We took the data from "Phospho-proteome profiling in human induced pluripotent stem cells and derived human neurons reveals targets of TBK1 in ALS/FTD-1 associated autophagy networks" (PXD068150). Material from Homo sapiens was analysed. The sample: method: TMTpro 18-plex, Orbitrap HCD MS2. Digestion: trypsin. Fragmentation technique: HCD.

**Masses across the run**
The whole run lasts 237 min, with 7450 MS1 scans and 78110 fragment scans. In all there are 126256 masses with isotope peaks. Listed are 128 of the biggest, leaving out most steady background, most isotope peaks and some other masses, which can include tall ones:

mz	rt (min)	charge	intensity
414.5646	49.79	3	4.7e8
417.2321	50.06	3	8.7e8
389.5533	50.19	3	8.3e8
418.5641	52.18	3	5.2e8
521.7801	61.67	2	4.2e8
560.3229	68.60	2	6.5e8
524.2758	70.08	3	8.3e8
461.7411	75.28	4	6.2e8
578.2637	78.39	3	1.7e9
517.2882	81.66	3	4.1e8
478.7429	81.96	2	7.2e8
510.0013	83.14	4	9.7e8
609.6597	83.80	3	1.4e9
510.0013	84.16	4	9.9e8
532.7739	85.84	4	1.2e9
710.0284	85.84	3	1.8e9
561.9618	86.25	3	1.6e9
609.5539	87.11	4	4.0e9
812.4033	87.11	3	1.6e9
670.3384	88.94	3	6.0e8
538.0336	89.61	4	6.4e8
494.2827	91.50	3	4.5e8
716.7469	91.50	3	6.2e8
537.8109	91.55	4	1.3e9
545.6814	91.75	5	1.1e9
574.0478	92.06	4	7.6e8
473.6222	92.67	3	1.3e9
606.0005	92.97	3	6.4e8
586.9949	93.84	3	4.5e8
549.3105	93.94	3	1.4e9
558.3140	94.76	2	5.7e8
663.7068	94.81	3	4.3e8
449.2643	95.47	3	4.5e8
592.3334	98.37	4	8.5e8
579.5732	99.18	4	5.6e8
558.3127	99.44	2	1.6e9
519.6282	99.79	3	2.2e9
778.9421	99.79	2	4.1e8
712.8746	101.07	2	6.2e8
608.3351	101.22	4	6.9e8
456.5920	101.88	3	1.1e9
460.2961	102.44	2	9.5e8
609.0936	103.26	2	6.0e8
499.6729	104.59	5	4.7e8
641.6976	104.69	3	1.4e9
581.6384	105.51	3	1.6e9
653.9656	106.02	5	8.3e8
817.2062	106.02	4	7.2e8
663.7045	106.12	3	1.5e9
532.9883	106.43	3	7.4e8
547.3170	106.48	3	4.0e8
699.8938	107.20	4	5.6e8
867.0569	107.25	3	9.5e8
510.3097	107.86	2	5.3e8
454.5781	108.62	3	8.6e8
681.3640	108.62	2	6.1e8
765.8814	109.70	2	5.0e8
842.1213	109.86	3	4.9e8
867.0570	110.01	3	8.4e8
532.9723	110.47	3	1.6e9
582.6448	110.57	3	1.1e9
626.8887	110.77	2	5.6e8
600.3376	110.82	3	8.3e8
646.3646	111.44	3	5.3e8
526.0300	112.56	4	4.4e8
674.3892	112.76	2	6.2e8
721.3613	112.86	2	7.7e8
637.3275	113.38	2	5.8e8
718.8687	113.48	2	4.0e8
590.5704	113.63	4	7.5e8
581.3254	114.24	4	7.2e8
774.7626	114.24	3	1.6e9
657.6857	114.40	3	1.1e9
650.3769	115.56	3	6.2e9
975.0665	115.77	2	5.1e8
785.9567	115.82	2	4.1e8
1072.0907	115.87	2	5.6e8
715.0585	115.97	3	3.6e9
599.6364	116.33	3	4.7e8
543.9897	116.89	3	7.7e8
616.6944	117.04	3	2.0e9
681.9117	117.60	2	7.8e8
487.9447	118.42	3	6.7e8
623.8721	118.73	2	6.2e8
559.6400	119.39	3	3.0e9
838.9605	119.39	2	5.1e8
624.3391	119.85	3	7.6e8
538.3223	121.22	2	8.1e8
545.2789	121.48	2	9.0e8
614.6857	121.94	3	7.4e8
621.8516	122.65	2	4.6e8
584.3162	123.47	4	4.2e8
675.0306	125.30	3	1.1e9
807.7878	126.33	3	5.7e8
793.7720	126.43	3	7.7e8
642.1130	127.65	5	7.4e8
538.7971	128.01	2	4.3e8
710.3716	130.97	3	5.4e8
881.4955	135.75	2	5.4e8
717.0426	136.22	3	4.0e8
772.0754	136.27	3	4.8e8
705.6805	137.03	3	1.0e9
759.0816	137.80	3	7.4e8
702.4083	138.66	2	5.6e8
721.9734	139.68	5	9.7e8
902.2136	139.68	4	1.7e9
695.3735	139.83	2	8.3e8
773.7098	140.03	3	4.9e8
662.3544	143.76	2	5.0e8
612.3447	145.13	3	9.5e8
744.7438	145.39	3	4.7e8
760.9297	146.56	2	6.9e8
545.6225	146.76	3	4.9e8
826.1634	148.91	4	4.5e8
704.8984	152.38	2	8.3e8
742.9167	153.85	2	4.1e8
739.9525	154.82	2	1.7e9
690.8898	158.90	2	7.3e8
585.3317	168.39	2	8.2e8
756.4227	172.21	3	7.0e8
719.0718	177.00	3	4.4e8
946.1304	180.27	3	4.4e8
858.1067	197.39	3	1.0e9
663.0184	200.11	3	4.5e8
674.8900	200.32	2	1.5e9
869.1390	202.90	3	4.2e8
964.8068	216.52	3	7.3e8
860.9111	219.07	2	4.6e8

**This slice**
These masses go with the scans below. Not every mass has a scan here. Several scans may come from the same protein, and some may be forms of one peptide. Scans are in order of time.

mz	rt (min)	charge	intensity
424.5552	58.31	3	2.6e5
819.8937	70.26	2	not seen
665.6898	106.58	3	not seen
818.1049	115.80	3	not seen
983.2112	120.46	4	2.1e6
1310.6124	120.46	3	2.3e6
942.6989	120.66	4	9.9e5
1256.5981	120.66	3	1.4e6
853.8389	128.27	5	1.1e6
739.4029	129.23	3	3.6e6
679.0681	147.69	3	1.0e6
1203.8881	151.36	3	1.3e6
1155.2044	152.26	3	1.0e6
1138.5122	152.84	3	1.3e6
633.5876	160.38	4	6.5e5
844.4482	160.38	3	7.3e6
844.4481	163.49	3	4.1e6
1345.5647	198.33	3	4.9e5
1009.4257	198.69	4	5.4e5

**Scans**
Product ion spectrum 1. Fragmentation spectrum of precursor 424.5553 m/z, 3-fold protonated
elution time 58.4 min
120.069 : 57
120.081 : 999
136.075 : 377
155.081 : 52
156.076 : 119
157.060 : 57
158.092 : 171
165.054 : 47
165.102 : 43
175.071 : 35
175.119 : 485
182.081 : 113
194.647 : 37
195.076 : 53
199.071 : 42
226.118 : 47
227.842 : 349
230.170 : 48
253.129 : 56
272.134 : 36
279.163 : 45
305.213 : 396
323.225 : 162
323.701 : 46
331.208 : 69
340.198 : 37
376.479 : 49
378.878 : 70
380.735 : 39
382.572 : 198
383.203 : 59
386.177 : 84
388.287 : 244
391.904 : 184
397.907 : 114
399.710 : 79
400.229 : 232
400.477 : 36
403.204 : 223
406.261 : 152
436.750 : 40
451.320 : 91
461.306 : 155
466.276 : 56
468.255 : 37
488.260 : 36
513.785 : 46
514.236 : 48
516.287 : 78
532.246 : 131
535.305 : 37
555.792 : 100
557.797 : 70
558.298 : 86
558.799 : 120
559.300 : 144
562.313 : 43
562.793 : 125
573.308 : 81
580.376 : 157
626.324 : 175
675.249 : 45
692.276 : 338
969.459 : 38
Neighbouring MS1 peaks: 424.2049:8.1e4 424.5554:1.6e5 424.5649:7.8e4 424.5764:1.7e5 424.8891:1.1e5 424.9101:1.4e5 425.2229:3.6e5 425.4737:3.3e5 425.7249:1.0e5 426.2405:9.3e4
Peaks accounted for:
175.119 y1
403.204 y3
532.246 y4
692.276 y5
562.793 y6^2
580.376 b2
158.092 y1-17
272.134 y2-17
386.177 y3-17
514.236 y4-18
675.249 y5-17
120.081 imm(F)
305.213 tag ion
Interpretation: FK[TMTpro]C[Carbamidomethyl]ENNR - near certain, 99%

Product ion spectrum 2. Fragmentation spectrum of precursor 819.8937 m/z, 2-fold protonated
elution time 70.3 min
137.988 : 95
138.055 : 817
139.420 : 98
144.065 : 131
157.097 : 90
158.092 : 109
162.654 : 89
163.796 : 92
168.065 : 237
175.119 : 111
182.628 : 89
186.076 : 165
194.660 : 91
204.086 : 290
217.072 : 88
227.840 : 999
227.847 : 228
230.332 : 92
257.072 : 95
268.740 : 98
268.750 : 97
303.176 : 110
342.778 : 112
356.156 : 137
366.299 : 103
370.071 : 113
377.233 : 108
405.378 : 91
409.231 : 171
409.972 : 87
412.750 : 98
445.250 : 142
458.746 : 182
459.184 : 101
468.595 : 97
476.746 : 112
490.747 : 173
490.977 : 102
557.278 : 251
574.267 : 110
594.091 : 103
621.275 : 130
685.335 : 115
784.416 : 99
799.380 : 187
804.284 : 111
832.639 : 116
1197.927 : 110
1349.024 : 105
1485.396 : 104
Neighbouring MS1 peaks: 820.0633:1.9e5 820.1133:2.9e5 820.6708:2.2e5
Peaks accounted for: -
Interpretation: no confident match

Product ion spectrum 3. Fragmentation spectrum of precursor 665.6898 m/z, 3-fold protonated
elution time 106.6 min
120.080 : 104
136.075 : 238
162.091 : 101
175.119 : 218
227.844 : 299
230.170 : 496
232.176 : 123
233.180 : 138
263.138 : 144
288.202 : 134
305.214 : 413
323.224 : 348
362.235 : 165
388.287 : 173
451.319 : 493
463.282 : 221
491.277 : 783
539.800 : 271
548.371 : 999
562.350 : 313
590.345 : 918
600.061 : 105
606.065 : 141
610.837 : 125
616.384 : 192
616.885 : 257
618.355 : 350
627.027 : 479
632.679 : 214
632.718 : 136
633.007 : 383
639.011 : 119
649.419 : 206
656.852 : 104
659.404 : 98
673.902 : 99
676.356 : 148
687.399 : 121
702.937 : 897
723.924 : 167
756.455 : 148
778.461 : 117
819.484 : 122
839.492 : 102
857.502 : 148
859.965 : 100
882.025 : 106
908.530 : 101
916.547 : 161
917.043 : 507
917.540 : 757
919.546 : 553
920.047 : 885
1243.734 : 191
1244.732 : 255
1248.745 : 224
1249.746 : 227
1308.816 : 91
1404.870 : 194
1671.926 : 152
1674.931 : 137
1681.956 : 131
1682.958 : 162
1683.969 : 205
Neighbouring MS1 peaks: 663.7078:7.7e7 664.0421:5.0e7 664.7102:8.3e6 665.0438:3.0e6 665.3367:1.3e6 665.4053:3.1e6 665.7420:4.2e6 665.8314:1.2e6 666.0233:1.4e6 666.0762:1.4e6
Peaks accounted for:
451.319 y1
548.371 y2
819.484 y5
908.530 b6
539.800 b8-98^2
136.075 imm(Y)
305.214 tag ion
Interpretation: [TMTpro]-RVGGYATS[Phospho]PSSPK[TMTpro] - likely, 75% or [TMTpro]-RVGGYAT[Phospho]SPSSPK[TMTpro] - long shot, 15%
Likely interfering peptide: [TMTpro]-GEVPPK[TMTpro]ETPK[TMTpro]/3 at m/z 665.41, with b2 491.277, b3 590.345, y3 649.419, b4 687.399, y4 778.461, y7 1404.870

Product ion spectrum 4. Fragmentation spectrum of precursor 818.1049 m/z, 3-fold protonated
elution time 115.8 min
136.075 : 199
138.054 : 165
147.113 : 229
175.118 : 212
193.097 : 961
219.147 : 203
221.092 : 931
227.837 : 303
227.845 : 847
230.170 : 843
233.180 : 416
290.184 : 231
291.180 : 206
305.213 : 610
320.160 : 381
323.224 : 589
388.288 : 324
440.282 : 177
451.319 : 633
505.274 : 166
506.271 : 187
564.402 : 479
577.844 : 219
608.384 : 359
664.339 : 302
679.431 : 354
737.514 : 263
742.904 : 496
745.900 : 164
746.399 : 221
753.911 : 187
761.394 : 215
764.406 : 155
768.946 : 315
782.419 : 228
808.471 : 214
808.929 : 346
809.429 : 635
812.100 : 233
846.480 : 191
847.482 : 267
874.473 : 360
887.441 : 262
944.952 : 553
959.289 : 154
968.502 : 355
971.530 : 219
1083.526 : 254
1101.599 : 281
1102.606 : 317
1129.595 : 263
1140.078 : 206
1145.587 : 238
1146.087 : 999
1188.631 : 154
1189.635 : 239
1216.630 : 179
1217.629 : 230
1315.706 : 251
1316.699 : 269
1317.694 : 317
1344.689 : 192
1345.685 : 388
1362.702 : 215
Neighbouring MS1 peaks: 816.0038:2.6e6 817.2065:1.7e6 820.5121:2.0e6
Peaks accounted for:
451.319 y1
564.402 y2
679.431 y3
808.471 y4
968.502 y5
1083.526 y6
737.514 b1
577.844 b5^2
742.904 b8^2
887.441 b10^2
944.952 b11^2
812.100 precursor-18^3
305.213 tag ion
Interpretation: [TMTpro]-K[TMTpro]LSGC[Carbamidomethyl]SQDC[Carbamidomethyl]EDLK[TMTpro] - near certain, 99%

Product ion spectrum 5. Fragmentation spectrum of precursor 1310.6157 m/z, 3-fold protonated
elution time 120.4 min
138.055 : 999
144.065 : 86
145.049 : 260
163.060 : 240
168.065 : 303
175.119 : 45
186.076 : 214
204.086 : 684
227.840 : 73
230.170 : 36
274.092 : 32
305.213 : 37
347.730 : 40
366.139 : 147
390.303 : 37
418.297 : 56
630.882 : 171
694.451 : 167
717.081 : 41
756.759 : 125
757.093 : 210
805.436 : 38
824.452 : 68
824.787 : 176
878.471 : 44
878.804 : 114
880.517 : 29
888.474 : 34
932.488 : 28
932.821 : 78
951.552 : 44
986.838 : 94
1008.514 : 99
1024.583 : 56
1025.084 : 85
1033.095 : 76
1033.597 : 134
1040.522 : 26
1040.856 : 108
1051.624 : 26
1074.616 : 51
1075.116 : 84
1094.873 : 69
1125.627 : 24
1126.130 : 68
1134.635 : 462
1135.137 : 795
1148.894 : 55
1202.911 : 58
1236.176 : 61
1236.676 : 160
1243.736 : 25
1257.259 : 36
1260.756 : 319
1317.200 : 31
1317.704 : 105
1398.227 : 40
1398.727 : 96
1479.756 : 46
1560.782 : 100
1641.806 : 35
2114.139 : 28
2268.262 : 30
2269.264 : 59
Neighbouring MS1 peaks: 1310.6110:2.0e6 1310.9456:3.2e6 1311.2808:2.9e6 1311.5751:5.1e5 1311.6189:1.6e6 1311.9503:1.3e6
Peaks accounted for:
175.119 y1
694.451 y3
347.730 y3^2
880.517 y5
951.552 y6
1260.756 y9
630.882 y9^2
824.452 y13^2
418.297 b1
805.436 b5
1033.597 y7-17
1243.736 y9-17
390.303 a1
138.055 HexNAc fragment oxonium
144.065 HexNAc fragment oxonium
168.065 HexNAc-2H2O oxonium
186.076 HexNAc-H2O oxonium
204.086 HexNAc oxonium
366.139 HexHexNAc oxonium
756.759 Y1^3
878.471 Y3^3
932.488 Y4^3
1033.095 Y0^2
1134.635 Y1^2
1236.176 Y2^2
1317.200 Y3^2
1398.227 Y4^2
2268.262 Y1
305.213 tag ion
757.093 Y1^3+i
878.804 Y3^3+i
932.821 Y4^3+i
1135.137 Y1^2+i
1236.676 Y2^2+i
1398.727 Y4^2+i
2269.264 Y1+i
Interpretation: [TMTpro]-LNGTDPIVAADSK[TMTpro]R, glycosylated (about 1865 Da of glycan, composition uncertain) - very likely, 90%

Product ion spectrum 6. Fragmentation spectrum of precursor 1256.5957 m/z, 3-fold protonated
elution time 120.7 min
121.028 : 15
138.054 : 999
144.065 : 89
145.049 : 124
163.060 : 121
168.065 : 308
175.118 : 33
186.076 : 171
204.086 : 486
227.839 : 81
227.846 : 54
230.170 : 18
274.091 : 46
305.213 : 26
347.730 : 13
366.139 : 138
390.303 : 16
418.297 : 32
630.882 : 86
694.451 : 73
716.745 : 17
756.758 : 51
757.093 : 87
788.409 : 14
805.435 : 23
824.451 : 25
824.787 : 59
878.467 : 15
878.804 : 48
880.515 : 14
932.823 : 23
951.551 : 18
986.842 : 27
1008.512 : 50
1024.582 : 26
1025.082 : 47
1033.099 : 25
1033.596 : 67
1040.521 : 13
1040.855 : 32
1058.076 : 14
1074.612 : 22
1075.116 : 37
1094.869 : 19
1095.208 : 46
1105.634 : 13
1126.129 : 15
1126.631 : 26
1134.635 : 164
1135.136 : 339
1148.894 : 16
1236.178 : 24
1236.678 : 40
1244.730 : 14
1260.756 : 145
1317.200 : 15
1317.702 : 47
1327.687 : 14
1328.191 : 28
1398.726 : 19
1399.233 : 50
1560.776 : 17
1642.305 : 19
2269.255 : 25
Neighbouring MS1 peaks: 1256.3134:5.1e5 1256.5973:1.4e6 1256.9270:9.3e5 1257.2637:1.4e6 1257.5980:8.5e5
Peaks accounted for:
175.118 y1
694.451 y3
347.730 y3^2
880.515 y5
951.551 y6
1260.756 y9
630.882 y9^2
824.451 y13^2
418.297 b1
805.435 b5
1033.596 y7-17
788.409 b5-17
390.303 a1
138.054 HexNAc fragment oxonium
144.065 HexNAc fragment oxonium
168.065 HexNAc-2H2O oxonium
186.076 HexNAc-H2O oxonium
204.086 HexNAc oxonium
366.139 HexHexNAc oxonium
756.758 Y1^3
878.467 Y3^3
1033.099 Y0^2
1134.635 Y1^2
1236.178 Y2^2
1317.200 Y3^2
305.213 tag ion
757.093 Y1^3+i
1135.136 Y1^2+i
1236.678 Y2^2+i
Interpretation: [TMTpro]-LNGTDPIVAADSK[TMTpro]R with an N-glycan of about 1703 Da, composition not settled - very likely, 90%

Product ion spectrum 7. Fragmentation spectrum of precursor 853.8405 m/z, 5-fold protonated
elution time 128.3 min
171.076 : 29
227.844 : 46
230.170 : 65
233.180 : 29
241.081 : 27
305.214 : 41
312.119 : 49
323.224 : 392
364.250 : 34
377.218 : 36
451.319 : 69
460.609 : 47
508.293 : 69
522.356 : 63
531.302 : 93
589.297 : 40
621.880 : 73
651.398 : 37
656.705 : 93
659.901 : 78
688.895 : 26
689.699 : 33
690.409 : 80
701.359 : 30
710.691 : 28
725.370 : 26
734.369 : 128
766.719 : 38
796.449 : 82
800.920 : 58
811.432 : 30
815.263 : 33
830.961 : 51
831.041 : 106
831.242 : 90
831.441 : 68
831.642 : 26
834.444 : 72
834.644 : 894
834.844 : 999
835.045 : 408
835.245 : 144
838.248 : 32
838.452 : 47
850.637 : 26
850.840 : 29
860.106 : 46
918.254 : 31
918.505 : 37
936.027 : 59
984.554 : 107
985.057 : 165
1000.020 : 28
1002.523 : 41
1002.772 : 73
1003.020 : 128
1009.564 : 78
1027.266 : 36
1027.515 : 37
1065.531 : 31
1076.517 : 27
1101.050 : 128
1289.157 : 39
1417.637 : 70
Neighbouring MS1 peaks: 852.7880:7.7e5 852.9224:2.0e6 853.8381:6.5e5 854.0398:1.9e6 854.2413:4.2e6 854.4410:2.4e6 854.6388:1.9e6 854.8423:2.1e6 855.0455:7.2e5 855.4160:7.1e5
Peaks accounted for: -
Interpretation: no reliable match

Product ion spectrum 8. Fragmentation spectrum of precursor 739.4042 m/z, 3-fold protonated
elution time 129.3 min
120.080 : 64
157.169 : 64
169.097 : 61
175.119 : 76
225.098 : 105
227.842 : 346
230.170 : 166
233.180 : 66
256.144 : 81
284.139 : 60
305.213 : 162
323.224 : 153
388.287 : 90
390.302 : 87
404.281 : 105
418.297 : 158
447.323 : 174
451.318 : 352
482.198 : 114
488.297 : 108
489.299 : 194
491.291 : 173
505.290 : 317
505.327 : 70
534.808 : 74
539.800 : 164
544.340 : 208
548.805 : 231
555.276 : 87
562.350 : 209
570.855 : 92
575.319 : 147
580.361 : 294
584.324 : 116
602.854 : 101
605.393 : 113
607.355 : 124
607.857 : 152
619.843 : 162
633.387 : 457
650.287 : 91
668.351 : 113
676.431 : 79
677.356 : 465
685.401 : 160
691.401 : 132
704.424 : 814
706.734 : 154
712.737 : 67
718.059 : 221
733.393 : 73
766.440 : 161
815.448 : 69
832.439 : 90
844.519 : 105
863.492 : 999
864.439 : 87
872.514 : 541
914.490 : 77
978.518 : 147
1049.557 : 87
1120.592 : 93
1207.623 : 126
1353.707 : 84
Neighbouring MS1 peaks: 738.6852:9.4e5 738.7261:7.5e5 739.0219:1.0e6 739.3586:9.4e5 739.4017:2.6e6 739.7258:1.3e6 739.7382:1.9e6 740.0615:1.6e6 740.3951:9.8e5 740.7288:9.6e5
Peaks accounted for:
451.318 y1
580.361 y2
766.440 y3
863.492 y4
978.518 y5
1049.557 y6
1120.592 y7
1207.623 y8
418.297 b1
505.327 b2
562.350 b3
633.387 b4
704.424 b5
872.514 b7
505.290 b8^2
548.805 b9^2
584.324 b10^2
619.843 b11^2
1353.707 b12
677.356 b12^2
544.340 b3-18
539.800 b9-18^2
575.319 b10-18^2
668.351 b12-18^2
390.302 a1
605.393 a4
676.431 a5
844.519 a7
733.393 precursor-18^3
169.097 int. AP
225.098 int. HS
256.144 int. PW-28
284.139 int. PW
305.213 tag ion
Interpretation: [TMTpro]-LSGAAPAHSAADPWEK[TMTpro] - near certain, 99%

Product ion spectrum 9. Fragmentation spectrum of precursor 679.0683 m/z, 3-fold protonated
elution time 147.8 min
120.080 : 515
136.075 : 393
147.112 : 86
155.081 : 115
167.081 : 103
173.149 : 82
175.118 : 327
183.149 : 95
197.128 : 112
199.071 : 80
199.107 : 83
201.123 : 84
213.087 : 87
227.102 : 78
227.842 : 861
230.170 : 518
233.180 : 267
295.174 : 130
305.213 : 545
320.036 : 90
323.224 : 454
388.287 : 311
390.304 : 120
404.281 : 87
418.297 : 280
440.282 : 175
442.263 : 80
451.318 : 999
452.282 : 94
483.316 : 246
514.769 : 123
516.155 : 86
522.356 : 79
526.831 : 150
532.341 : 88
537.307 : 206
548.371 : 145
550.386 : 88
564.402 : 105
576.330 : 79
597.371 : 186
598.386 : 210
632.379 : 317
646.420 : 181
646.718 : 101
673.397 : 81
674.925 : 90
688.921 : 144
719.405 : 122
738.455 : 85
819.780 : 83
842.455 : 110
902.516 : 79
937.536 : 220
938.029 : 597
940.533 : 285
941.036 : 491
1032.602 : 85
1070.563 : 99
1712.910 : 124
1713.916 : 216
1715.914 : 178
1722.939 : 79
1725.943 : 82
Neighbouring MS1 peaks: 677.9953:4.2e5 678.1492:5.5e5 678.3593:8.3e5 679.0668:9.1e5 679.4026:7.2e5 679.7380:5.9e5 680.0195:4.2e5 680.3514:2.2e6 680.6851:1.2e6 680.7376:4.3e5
Peaks accounted for:
451.318 y1
598.386 y2
842.455 y4
1070.563 y6
418.297 b1
483.316 b3^2
597.371 b5^2
719.405 b7^2
390.304 a1
673.397 precursor-17^3
120.080 imm(F)
305.213 tag ion
Interpretation: [TMTpro]-LK[TMTpro]DIDEDFK[TMTpro] - near certain, 98%

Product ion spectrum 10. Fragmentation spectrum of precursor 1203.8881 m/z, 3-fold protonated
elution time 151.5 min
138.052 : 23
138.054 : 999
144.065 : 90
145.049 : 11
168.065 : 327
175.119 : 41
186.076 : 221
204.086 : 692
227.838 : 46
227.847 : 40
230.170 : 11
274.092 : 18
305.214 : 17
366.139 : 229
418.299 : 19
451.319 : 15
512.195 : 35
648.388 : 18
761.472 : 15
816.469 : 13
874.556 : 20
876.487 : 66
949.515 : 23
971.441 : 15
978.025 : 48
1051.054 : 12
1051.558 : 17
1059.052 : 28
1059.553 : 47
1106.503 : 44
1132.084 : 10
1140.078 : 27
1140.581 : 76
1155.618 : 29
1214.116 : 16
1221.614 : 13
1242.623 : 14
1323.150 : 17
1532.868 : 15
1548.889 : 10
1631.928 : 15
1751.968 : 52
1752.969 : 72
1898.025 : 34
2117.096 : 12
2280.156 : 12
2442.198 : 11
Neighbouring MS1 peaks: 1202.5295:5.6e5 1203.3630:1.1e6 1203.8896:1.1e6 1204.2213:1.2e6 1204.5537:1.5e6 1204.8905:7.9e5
Peaks accounted for:
175.119 y1
418.299 b1
648.388 b3
761.472 b4
874.556 b5
138.054 HexNAc fragment oxonium
144.065 HexNAc fragment oxonium
168.065 HexNAc-2H2O oxonium
186.076 HexNAc-H2O oxonium
204.086 HexNAc oxonium
366.139 HexHexNAc oxonium
512.195 HexHexNAcFuc oxonium
876.487 Y1^2
949.515 Y1+Fuc^2
978.025 Y2^2
1051.054 Y2+Fuc^2
1059.052 Y3^2
1140.078 Y4^2
1548.889 Y0
1751.968 Y1
1898.025 Y1+Fuc
2117.096 Y3
305.214 tag ion
1051.558 Y2+Fuc^2+i
1059.553 Y3^2+i
1752.969 Y1+i
Interpretation: [TMTpro]-IETILLNGTDR carrying about 2061 Da of N-glycan of unsettled composition - very likely, 90%

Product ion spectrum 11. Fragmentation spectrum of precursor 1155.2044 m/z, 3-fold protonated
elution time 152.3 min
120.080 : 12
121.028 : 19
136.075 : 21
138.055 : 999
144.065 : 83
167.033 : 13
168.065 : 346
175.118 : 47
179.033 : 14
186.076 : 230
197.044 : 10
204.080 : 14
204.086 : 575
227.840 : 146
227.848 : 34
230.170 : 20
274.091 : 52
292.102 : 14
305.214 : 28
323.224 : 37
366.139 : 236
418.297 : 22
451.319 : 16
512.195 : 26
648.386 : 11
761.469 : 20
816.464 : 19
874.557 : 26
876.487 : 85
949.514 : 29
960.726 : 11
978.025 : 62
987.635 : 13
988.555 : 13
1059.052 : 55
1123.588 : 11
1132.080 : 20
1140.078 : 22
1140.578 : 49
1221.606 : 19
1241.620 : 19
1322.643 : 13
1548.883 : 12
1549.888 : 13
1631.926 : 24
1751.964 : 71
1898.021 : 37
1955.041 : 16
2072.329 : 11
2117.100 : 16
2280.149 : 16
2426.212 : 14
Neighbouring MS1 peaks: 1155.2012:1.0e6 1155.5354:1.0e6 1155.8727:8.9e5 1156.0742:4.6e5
Peaks accounted for:
175.118 y1
418.297 b1
648.386 b3
761.469 b4
874.557 b5
987.635 b6
138.055 HexNAc fragment oxonium
144.065 HexNAc fragment oxonium
168.065 HexNAc-2H2O oxonium
186.076 HexNAc-H2O oxonium
204.086 HexNAc oxonium
366.139 HexHexNAc oxonium
512.195 HexHexNAcFuc oxonium
876.487 Y1^2
949.514 Y1+Fuc^2
978.025 Y2^2
1059.052 Y3^2
1140.078 Y4^2
1548.883 Y0
1751.964 Y1
1898.021 Y1+Fuc
1955.041 Y2
2117.100 Y3
305.214 tag ion
1140.578 Y4^2+i
1549.888 Y0+i
Interpretation: [TMTpro]-IETILLNGTDR, glycosylated (about 1915 Da of glycan, composition uncertain) - very likely, 90%

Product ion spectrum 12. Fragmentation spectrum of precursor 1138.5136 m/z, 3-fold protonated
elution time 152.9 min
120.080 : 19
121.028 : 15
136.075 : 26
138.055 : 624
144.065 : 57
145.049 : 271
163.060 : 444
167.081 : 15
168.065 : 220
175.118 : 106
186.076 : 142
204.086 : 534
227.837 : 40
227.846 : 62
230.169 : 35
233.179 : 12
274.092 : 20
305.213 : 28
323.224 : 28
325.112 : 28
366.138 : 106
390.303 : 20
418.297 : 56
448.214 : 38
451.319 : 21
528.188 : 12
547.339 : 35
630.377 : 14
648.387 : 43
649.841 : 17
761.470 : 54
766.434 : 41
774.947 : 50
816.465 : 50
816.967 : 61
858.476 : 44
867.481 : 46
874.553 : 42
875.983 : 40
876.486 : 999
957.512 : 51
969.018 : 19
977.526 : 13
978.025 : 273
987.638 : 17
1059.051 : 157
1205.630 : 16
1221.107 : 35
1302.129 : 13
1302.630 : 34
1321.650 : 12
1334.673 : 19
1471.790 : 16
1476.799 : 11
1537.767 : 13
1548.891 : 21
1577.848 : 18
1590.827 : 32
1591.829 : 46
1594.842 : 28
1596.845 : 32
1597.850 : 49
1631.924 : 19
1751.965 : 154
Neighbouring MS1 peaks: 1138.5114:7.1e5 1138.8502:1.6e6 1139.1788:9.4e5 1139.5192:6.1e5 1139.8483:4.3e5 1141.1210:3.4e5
Peaks accounted for:
175.118 y1
448.214 y4
418.297 b1
547.339 b2
648.387 b3
761.470 b4
874.553 b5
987.638 b6
630.377 b3-18
390.303 a1
138.055 HexNAc fragment oxonium
144.065 HexNAc fragment oxonium
168.065 HexNAc-2H2O oxonium
186.076 HexNAc-H2O oxonium
204.086 HexNAc oxonium
366.138 HexHexNAc oxonium
528.188 Hex2HexNAc oxonium
774.947 Y0^2
876.486 Y1^2
978.025 Y2^2
1059.051 Y3^2
1221.107 Y5^2
1548.891 Y0
1751.965 Y1
305.213 tag ion
Interpretation: [TMTpro]-IETILLN[Glycan:HexNAc2Hex9]GTDR - very likely, 90%

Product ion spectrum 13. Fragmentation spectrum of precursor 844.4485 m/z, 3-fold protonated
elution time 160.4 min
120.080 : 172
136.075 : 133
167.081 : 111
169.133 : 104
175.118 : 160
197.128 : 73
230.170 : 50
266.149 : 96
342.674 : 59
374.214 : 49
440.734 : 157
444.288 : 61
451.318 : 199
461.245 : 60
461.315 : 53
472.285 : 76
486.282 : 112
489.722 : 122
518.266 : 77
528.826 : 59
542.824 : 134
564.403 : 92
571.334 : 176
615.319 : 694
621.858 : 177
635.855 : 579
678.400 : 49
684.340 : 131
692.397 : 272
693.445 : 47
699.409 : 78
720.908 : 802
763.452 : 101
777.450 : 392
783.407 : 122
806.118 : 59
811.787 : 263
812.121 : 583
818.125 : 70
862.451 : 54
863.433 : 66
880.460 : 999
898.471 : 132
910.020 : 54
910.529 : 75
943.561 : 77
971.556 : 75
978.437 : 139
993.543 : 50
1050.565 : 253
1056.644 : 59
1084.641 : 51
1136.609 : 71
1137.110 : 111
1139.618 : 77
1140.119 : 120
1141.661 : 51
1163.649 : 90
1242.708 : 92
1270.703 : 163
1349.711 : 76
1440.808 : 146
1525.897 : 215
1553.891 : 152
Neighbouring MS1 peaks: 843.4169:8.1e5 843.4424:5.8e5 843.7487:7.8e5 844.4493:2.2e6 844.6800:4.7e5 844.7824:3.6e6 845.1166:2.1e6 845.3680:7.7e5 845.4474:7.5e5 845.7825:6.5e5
Peaks accounted for:
175.118 y1
374.214 y3
461.245 y4
518.266 y5
615.319 y6
978.437 y9
489.722 y9^2
461.315 b1
971.556 b7
486.282 b7^2
1084.641 b8
542.824 b8^2
1141.661 b9
571.334 b9^2
1270.703 b10
635.855 b10^2
692.397 b11^2
1440.808 b12
720.908 b12^2
1553.891 b13
777.450 b13^2
684.340 y7-98
342.674 y7-98^2
783.407 y8-98
880.460 y9-98
440.734 y9-98^2
993.543 y10-98
1050.565 y11-98
1163.649 y12-98
1349.711 y14-98
699.409 b4-17
910.020 b16-98^2
943.561 a7
1056.644 a8
1242.708 a10
1525.897 a13
811.787 precursor-98^3
169.133 int. PV-28
197.128 int. PV
812.121 precursor-98^3+i
910.529 b16-98^2+i
Interpretation: [TMTpro]-RPASPSALGELGLPVS[Phospho]PGSAQR - near certain, 99%

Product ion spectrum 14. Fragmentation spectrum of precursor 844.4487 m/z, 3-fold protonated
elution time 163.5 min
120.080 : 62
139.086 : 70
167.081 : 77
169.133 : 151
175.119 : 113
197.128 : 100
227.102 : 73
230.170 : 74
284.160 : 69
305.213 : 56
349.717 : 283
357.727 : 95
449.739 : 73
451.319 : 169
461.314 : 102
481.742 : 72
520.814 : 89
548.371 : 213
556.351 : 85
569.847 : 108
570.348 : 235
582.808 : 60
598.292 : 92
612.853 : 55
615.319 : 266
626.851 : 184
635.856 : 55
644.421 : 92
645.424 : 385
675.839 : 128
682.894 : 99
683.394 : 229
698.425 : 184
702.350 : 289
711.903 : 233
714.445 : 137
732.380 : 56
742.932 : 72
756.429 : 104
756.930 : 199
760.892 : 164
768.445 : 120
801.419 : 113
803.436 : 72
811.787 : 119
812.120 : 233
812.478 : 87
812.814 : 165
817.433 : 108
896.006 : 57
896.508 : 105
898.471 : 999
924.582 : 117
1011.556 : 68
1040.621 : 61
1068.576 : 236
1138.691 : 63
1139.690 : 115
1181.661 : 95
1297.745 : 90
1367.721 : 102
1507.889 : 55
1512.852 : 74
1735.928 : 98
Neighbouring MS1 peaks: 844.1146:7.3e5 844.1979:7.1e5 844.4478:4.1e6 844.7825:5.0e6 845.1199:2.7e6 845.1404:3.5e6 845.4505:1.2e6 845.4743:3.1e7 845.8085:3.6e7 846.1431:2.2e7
Same precursor as scan 13, but 3 min later. A modification may sit on another residue here, which would move the fragments between the two sites. Recurring here: scan 13's b1, y1 and y6.
Peaks accounted for:
175.119 y1
615.319 y6
702.350 y7
801.419 y8
898.471 y9
449.739 y9^2
1011.556 y10
1068.576 y11
1181.661 y12
1367.721 y14
1735.928 y18
461.314 b1
582.808 b8^2
675.839 b10^2
732.380 b11^2
760.892 b12^2
817.433 b13^2
598.292 y6-17
698.425 b4-98
349.717 b4-98^2
481.742 b6-18^2
626.851 b10-98^2
683.394 b11-98^2
711.903 b12-98^2
768.445 b13-98^2
811.787 precursor-98^3
169.133 int. PV-28
197.128 int. PV
284.160 int. PVS
305.213 tag ion
812.120 precursor-98^3+i
Interpretation: [TMTpro]-RPAS[Phospho]PSALGELGLPVSPGSAQR - near certain, 99%

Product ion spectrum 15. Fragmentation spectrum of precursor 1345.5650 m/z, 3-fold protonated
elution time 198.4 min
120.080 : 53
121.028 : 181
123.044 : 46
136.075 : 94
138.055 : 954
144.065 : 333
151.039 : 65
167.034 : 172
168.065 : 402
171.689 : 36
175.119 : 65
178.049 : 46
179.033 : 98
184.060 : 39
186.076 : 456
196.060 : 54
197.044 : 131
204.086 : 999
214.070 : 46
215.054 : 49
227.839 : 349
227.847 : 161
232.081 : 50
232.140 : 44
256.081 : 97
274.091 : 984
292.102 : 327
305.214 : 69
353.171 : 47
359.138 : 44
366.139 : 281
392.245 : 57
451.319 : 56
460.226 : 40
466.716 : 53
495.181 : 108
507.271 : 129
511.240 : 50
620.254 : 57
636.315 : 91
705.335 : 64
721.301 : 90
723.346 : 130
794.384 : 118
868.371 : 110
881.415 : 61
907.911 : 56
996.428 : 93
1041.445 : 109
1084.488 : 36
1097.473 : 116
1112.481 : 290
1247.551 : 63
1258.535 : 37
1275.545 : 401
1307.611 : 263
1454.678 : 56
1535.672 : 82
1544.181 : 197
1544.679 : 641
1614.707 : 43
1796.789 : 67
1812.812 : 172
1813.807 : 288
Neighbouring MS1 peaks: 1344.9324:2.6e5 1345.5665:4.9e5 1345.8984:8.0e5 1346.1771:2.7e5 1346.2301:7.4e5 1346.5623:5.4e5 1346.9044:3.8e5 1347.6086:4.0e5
Peaks accounted for:
175.119 y1
232.140 y2
460.226 y4
620.254 y5
721.301 y6
868.371 y7
996.428 y8
1097.473 y9
1307.611 y11
1454.678 y12
1614.707 y13
1812.812 y15
392.245 b1
507.271 b2
636.315 b3
723.346 b4
794.384 b5
881.415 b6
1041.445 b7
1112.481 b8
1275.545 b9
705.335 b4-18
1084.488 a8
1247.551 a9
138.055 HexNAc fragment oxonium
144.065 HexNAc fragment oxonium
168.065 HexNAc-2H2O oxonium
186.076 HexNAc-H2O oxonium
204.086 HexNAc oxonium
274.091 NeuAc-H2O oxonium
292.102 NeuAc oxonium
366.139 HexHexNAc oxonium
1544.181 Y0^2
359.138 int. PTC[Carbamidomethyl]
120.080 imm(F)
136.075 imm(Y)
305.214 tag ion
1544.679 Y0^2+i
1813.807 y15+i
Interpretation: [TMTpro]-SDESASC[Carbamidomethyl]AYPTC[Carbamidomethyl]FPLTQFTC[Carbamidomethyl]NNGR and O-linked sugar of composition HexNAc1Hex1NeuAc2 (+947.323 Da), position not fixed by the fragments - very likely, 90%

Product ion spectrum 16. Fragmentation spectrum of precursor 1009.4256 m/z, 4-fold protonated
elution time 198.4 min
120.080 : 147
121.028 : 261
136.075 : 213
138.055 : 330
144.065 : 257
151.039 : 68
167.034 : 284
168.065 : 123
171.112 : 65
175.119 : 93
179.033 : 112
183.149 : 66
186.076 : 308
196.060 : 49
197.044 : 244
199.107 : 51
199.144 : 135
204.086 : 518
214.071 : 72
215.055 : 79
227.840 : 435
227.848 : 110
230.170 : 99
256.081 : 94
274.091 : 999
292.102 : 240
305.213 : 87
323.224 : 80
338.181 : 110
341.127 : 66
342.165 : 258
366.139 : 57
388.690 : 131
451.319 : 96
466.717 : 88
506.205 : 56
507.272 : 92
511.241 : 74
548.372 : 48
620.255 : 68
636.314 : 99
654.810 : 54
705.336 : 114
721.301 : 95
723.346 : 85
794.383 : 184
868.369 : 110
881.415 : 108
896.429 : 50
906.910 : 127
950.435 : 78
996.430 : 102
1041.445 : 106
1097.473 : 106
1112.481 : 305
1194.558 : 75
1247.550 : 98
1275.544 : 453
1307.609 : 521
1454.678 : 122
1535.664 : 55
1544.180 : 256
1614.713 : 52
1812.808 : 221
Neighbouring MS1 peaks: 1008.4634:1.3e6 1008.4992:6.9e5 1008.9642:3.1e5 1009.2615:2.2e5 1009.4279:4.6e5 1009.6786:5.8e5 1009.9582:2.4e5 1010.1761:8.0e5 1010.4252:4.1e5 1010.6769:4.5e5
Peaks accounted for:
175.119 y1
620.255 y5
721.301 y6
868.369 y7
996.430 y8
1097.473 y9
1307.609 y11
1454.678 y12
1614.713 y13
1812.808 y15
906.910 y15^2
507.272 b2
636.314 b3
723.346 b4
794.383 b5
881.415 b6
1041.445 b7
1112.481 b8
1275.544 b9
705.336 b4-18
1247.550 a9
138.055 HexNAc fragment oxonium
144.065 HexNAc fragment oxonium
168.065 HexNAc-2H2O oxonium
186.076 HexNAc-H2O oxonium
204.086 HexNAc oxonium
274.091 NeuAc-H2O oxonium
292.102 NeuAc oxonium
366.139 HexHexNAc oxonium
1544.180 Y0^2
171.112 int. PT-28
199.107 int. PT
506.205 int. PTC[Carbamidomethyl]F
120.080 imm(F)
136.075 imm(Y)
305.213 tag ion
Interpretation: [TMTpro]-SDESASC[Carbamidomethyl]AYPTC[Carbamidomethyl]FPLTQFTC[Carbamidomethyl]NNGR with O-linked sugar of composition HexNAc1Hex1NeuAc2 (+947.323 Da) (unlocalised) - very likely, 90%

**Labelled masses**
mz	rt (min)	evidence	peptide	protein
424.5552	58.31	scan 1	FK[TMTpro]C[Carbamidomethyl]ENNR	LRP1
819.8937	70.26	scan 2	unlabelled	-
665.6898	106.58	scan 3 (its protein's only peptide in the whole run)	[TMTpro]-RVGGYATS[Phospho]PSSPK[TMTpro] (site uncertain)	EML2 (or a close relative) (rests on one peptide)
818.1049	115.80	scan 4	[TMTpro]-K[TMTpro]LSGC[Carbamidomethyl]SQDC[Carbamidomethyl]EDLK[TMTpro]	LRP1
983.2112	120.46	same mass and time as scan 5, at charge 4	[TMTpro]-LNGTDPIVAADSK[TMTpro]R, glycosylated (about 1865 Da of glycan, composition uncertain)	LRP1
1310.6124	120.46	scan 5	[TMTpro]-LNGTDPIVAADSK[TMTpro]R, glycosylated (about 1865 Da of glycan, composition uncertain)	LRP1
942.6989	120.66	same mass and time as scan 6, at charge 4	[TMTpro]-LNGTDPIVAADSK[TMTpro]R with an N-glycan of about 1703 Da, composition not settled	LRP1
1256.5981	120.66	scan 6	[TMTpro]-LNGTDPIVAADSK[TMTpro]R with an N-glycan of about 1703 Da, composition not settled	LRP1
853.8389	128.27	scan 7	unlabelled	-
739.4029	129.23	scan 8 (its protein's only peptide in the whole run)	[TMTpro]-LSGAAPAHSAADPWEK[TMTpro]	PIMREG (rests on one peptide)
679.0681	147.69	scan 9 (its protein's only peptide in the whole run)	[TMTpro]-LK[TMTpro]DIDEDFK[TMTpro]	ATL2 (rests on one peptide)
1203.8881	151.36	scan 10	[TMTpro]-IETILLNGTDR plus an N-glycan near 2061 Da; its composition is open	LRP1
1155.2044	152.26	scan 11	[TMTpro]-IETILLNGTDR with an N-glycan of about 1915 Da, composition not settled	LRP1
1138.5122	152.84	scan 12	[TMTpro]-IETILLN[Glycan:HexNAc2Hex9]GTDR	LRP1
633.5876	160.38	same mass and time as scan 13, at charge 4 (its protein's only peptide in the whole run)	[TMTpro]-RPASPSALGELGLPVS[Phospho]PGSAQR	UTF1 (rests on one peptide)
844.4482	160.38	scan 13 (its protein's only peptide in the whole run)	[TMTpro]-RPASPSALGELGLPVS[Phospho]PGSAQR	UTF1 (rests on one peptide)
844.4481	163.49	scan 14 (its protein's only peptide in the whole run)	[TMTpro]-RPAS[Phospho]PSALGELGLPVSPGSAQR	UTF1 (rests on one peptide)
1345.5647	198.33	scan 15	[TMTpro]-SDESASC[Carbamidomethyl]AYPTC[Carbamidomethyl]FPLTQFTC[Carbamidomethyl]NNGR and O-linked sugar of composition HexNAc1Hex1NeuAc2 (+947.323 Da), position not fixed by the fragments	LRP1
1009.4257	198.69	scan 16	[TMTpro]-SDESASC[Carbamidomethyl]AYPTC[Carbamidomethyl]FPLTQFTC[Carbamidomethyl]NNGR and O-linked sugar of composition HexNAc1Hex1NeuAc2 (+947.323 Da), position not fixed by the fragments	LRP1

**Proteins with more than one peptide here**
- Scans 1, 4, 5, 6, 10, 11, 12, 15 and 16: 5 peptides of Prolow-density lipoprotein receptor-related protein 1 (LRP1, Q07954). These scans cover residues 723-733, 900-906, 965-988, 2948-2960 and 4074-4087 of its 4544 residues.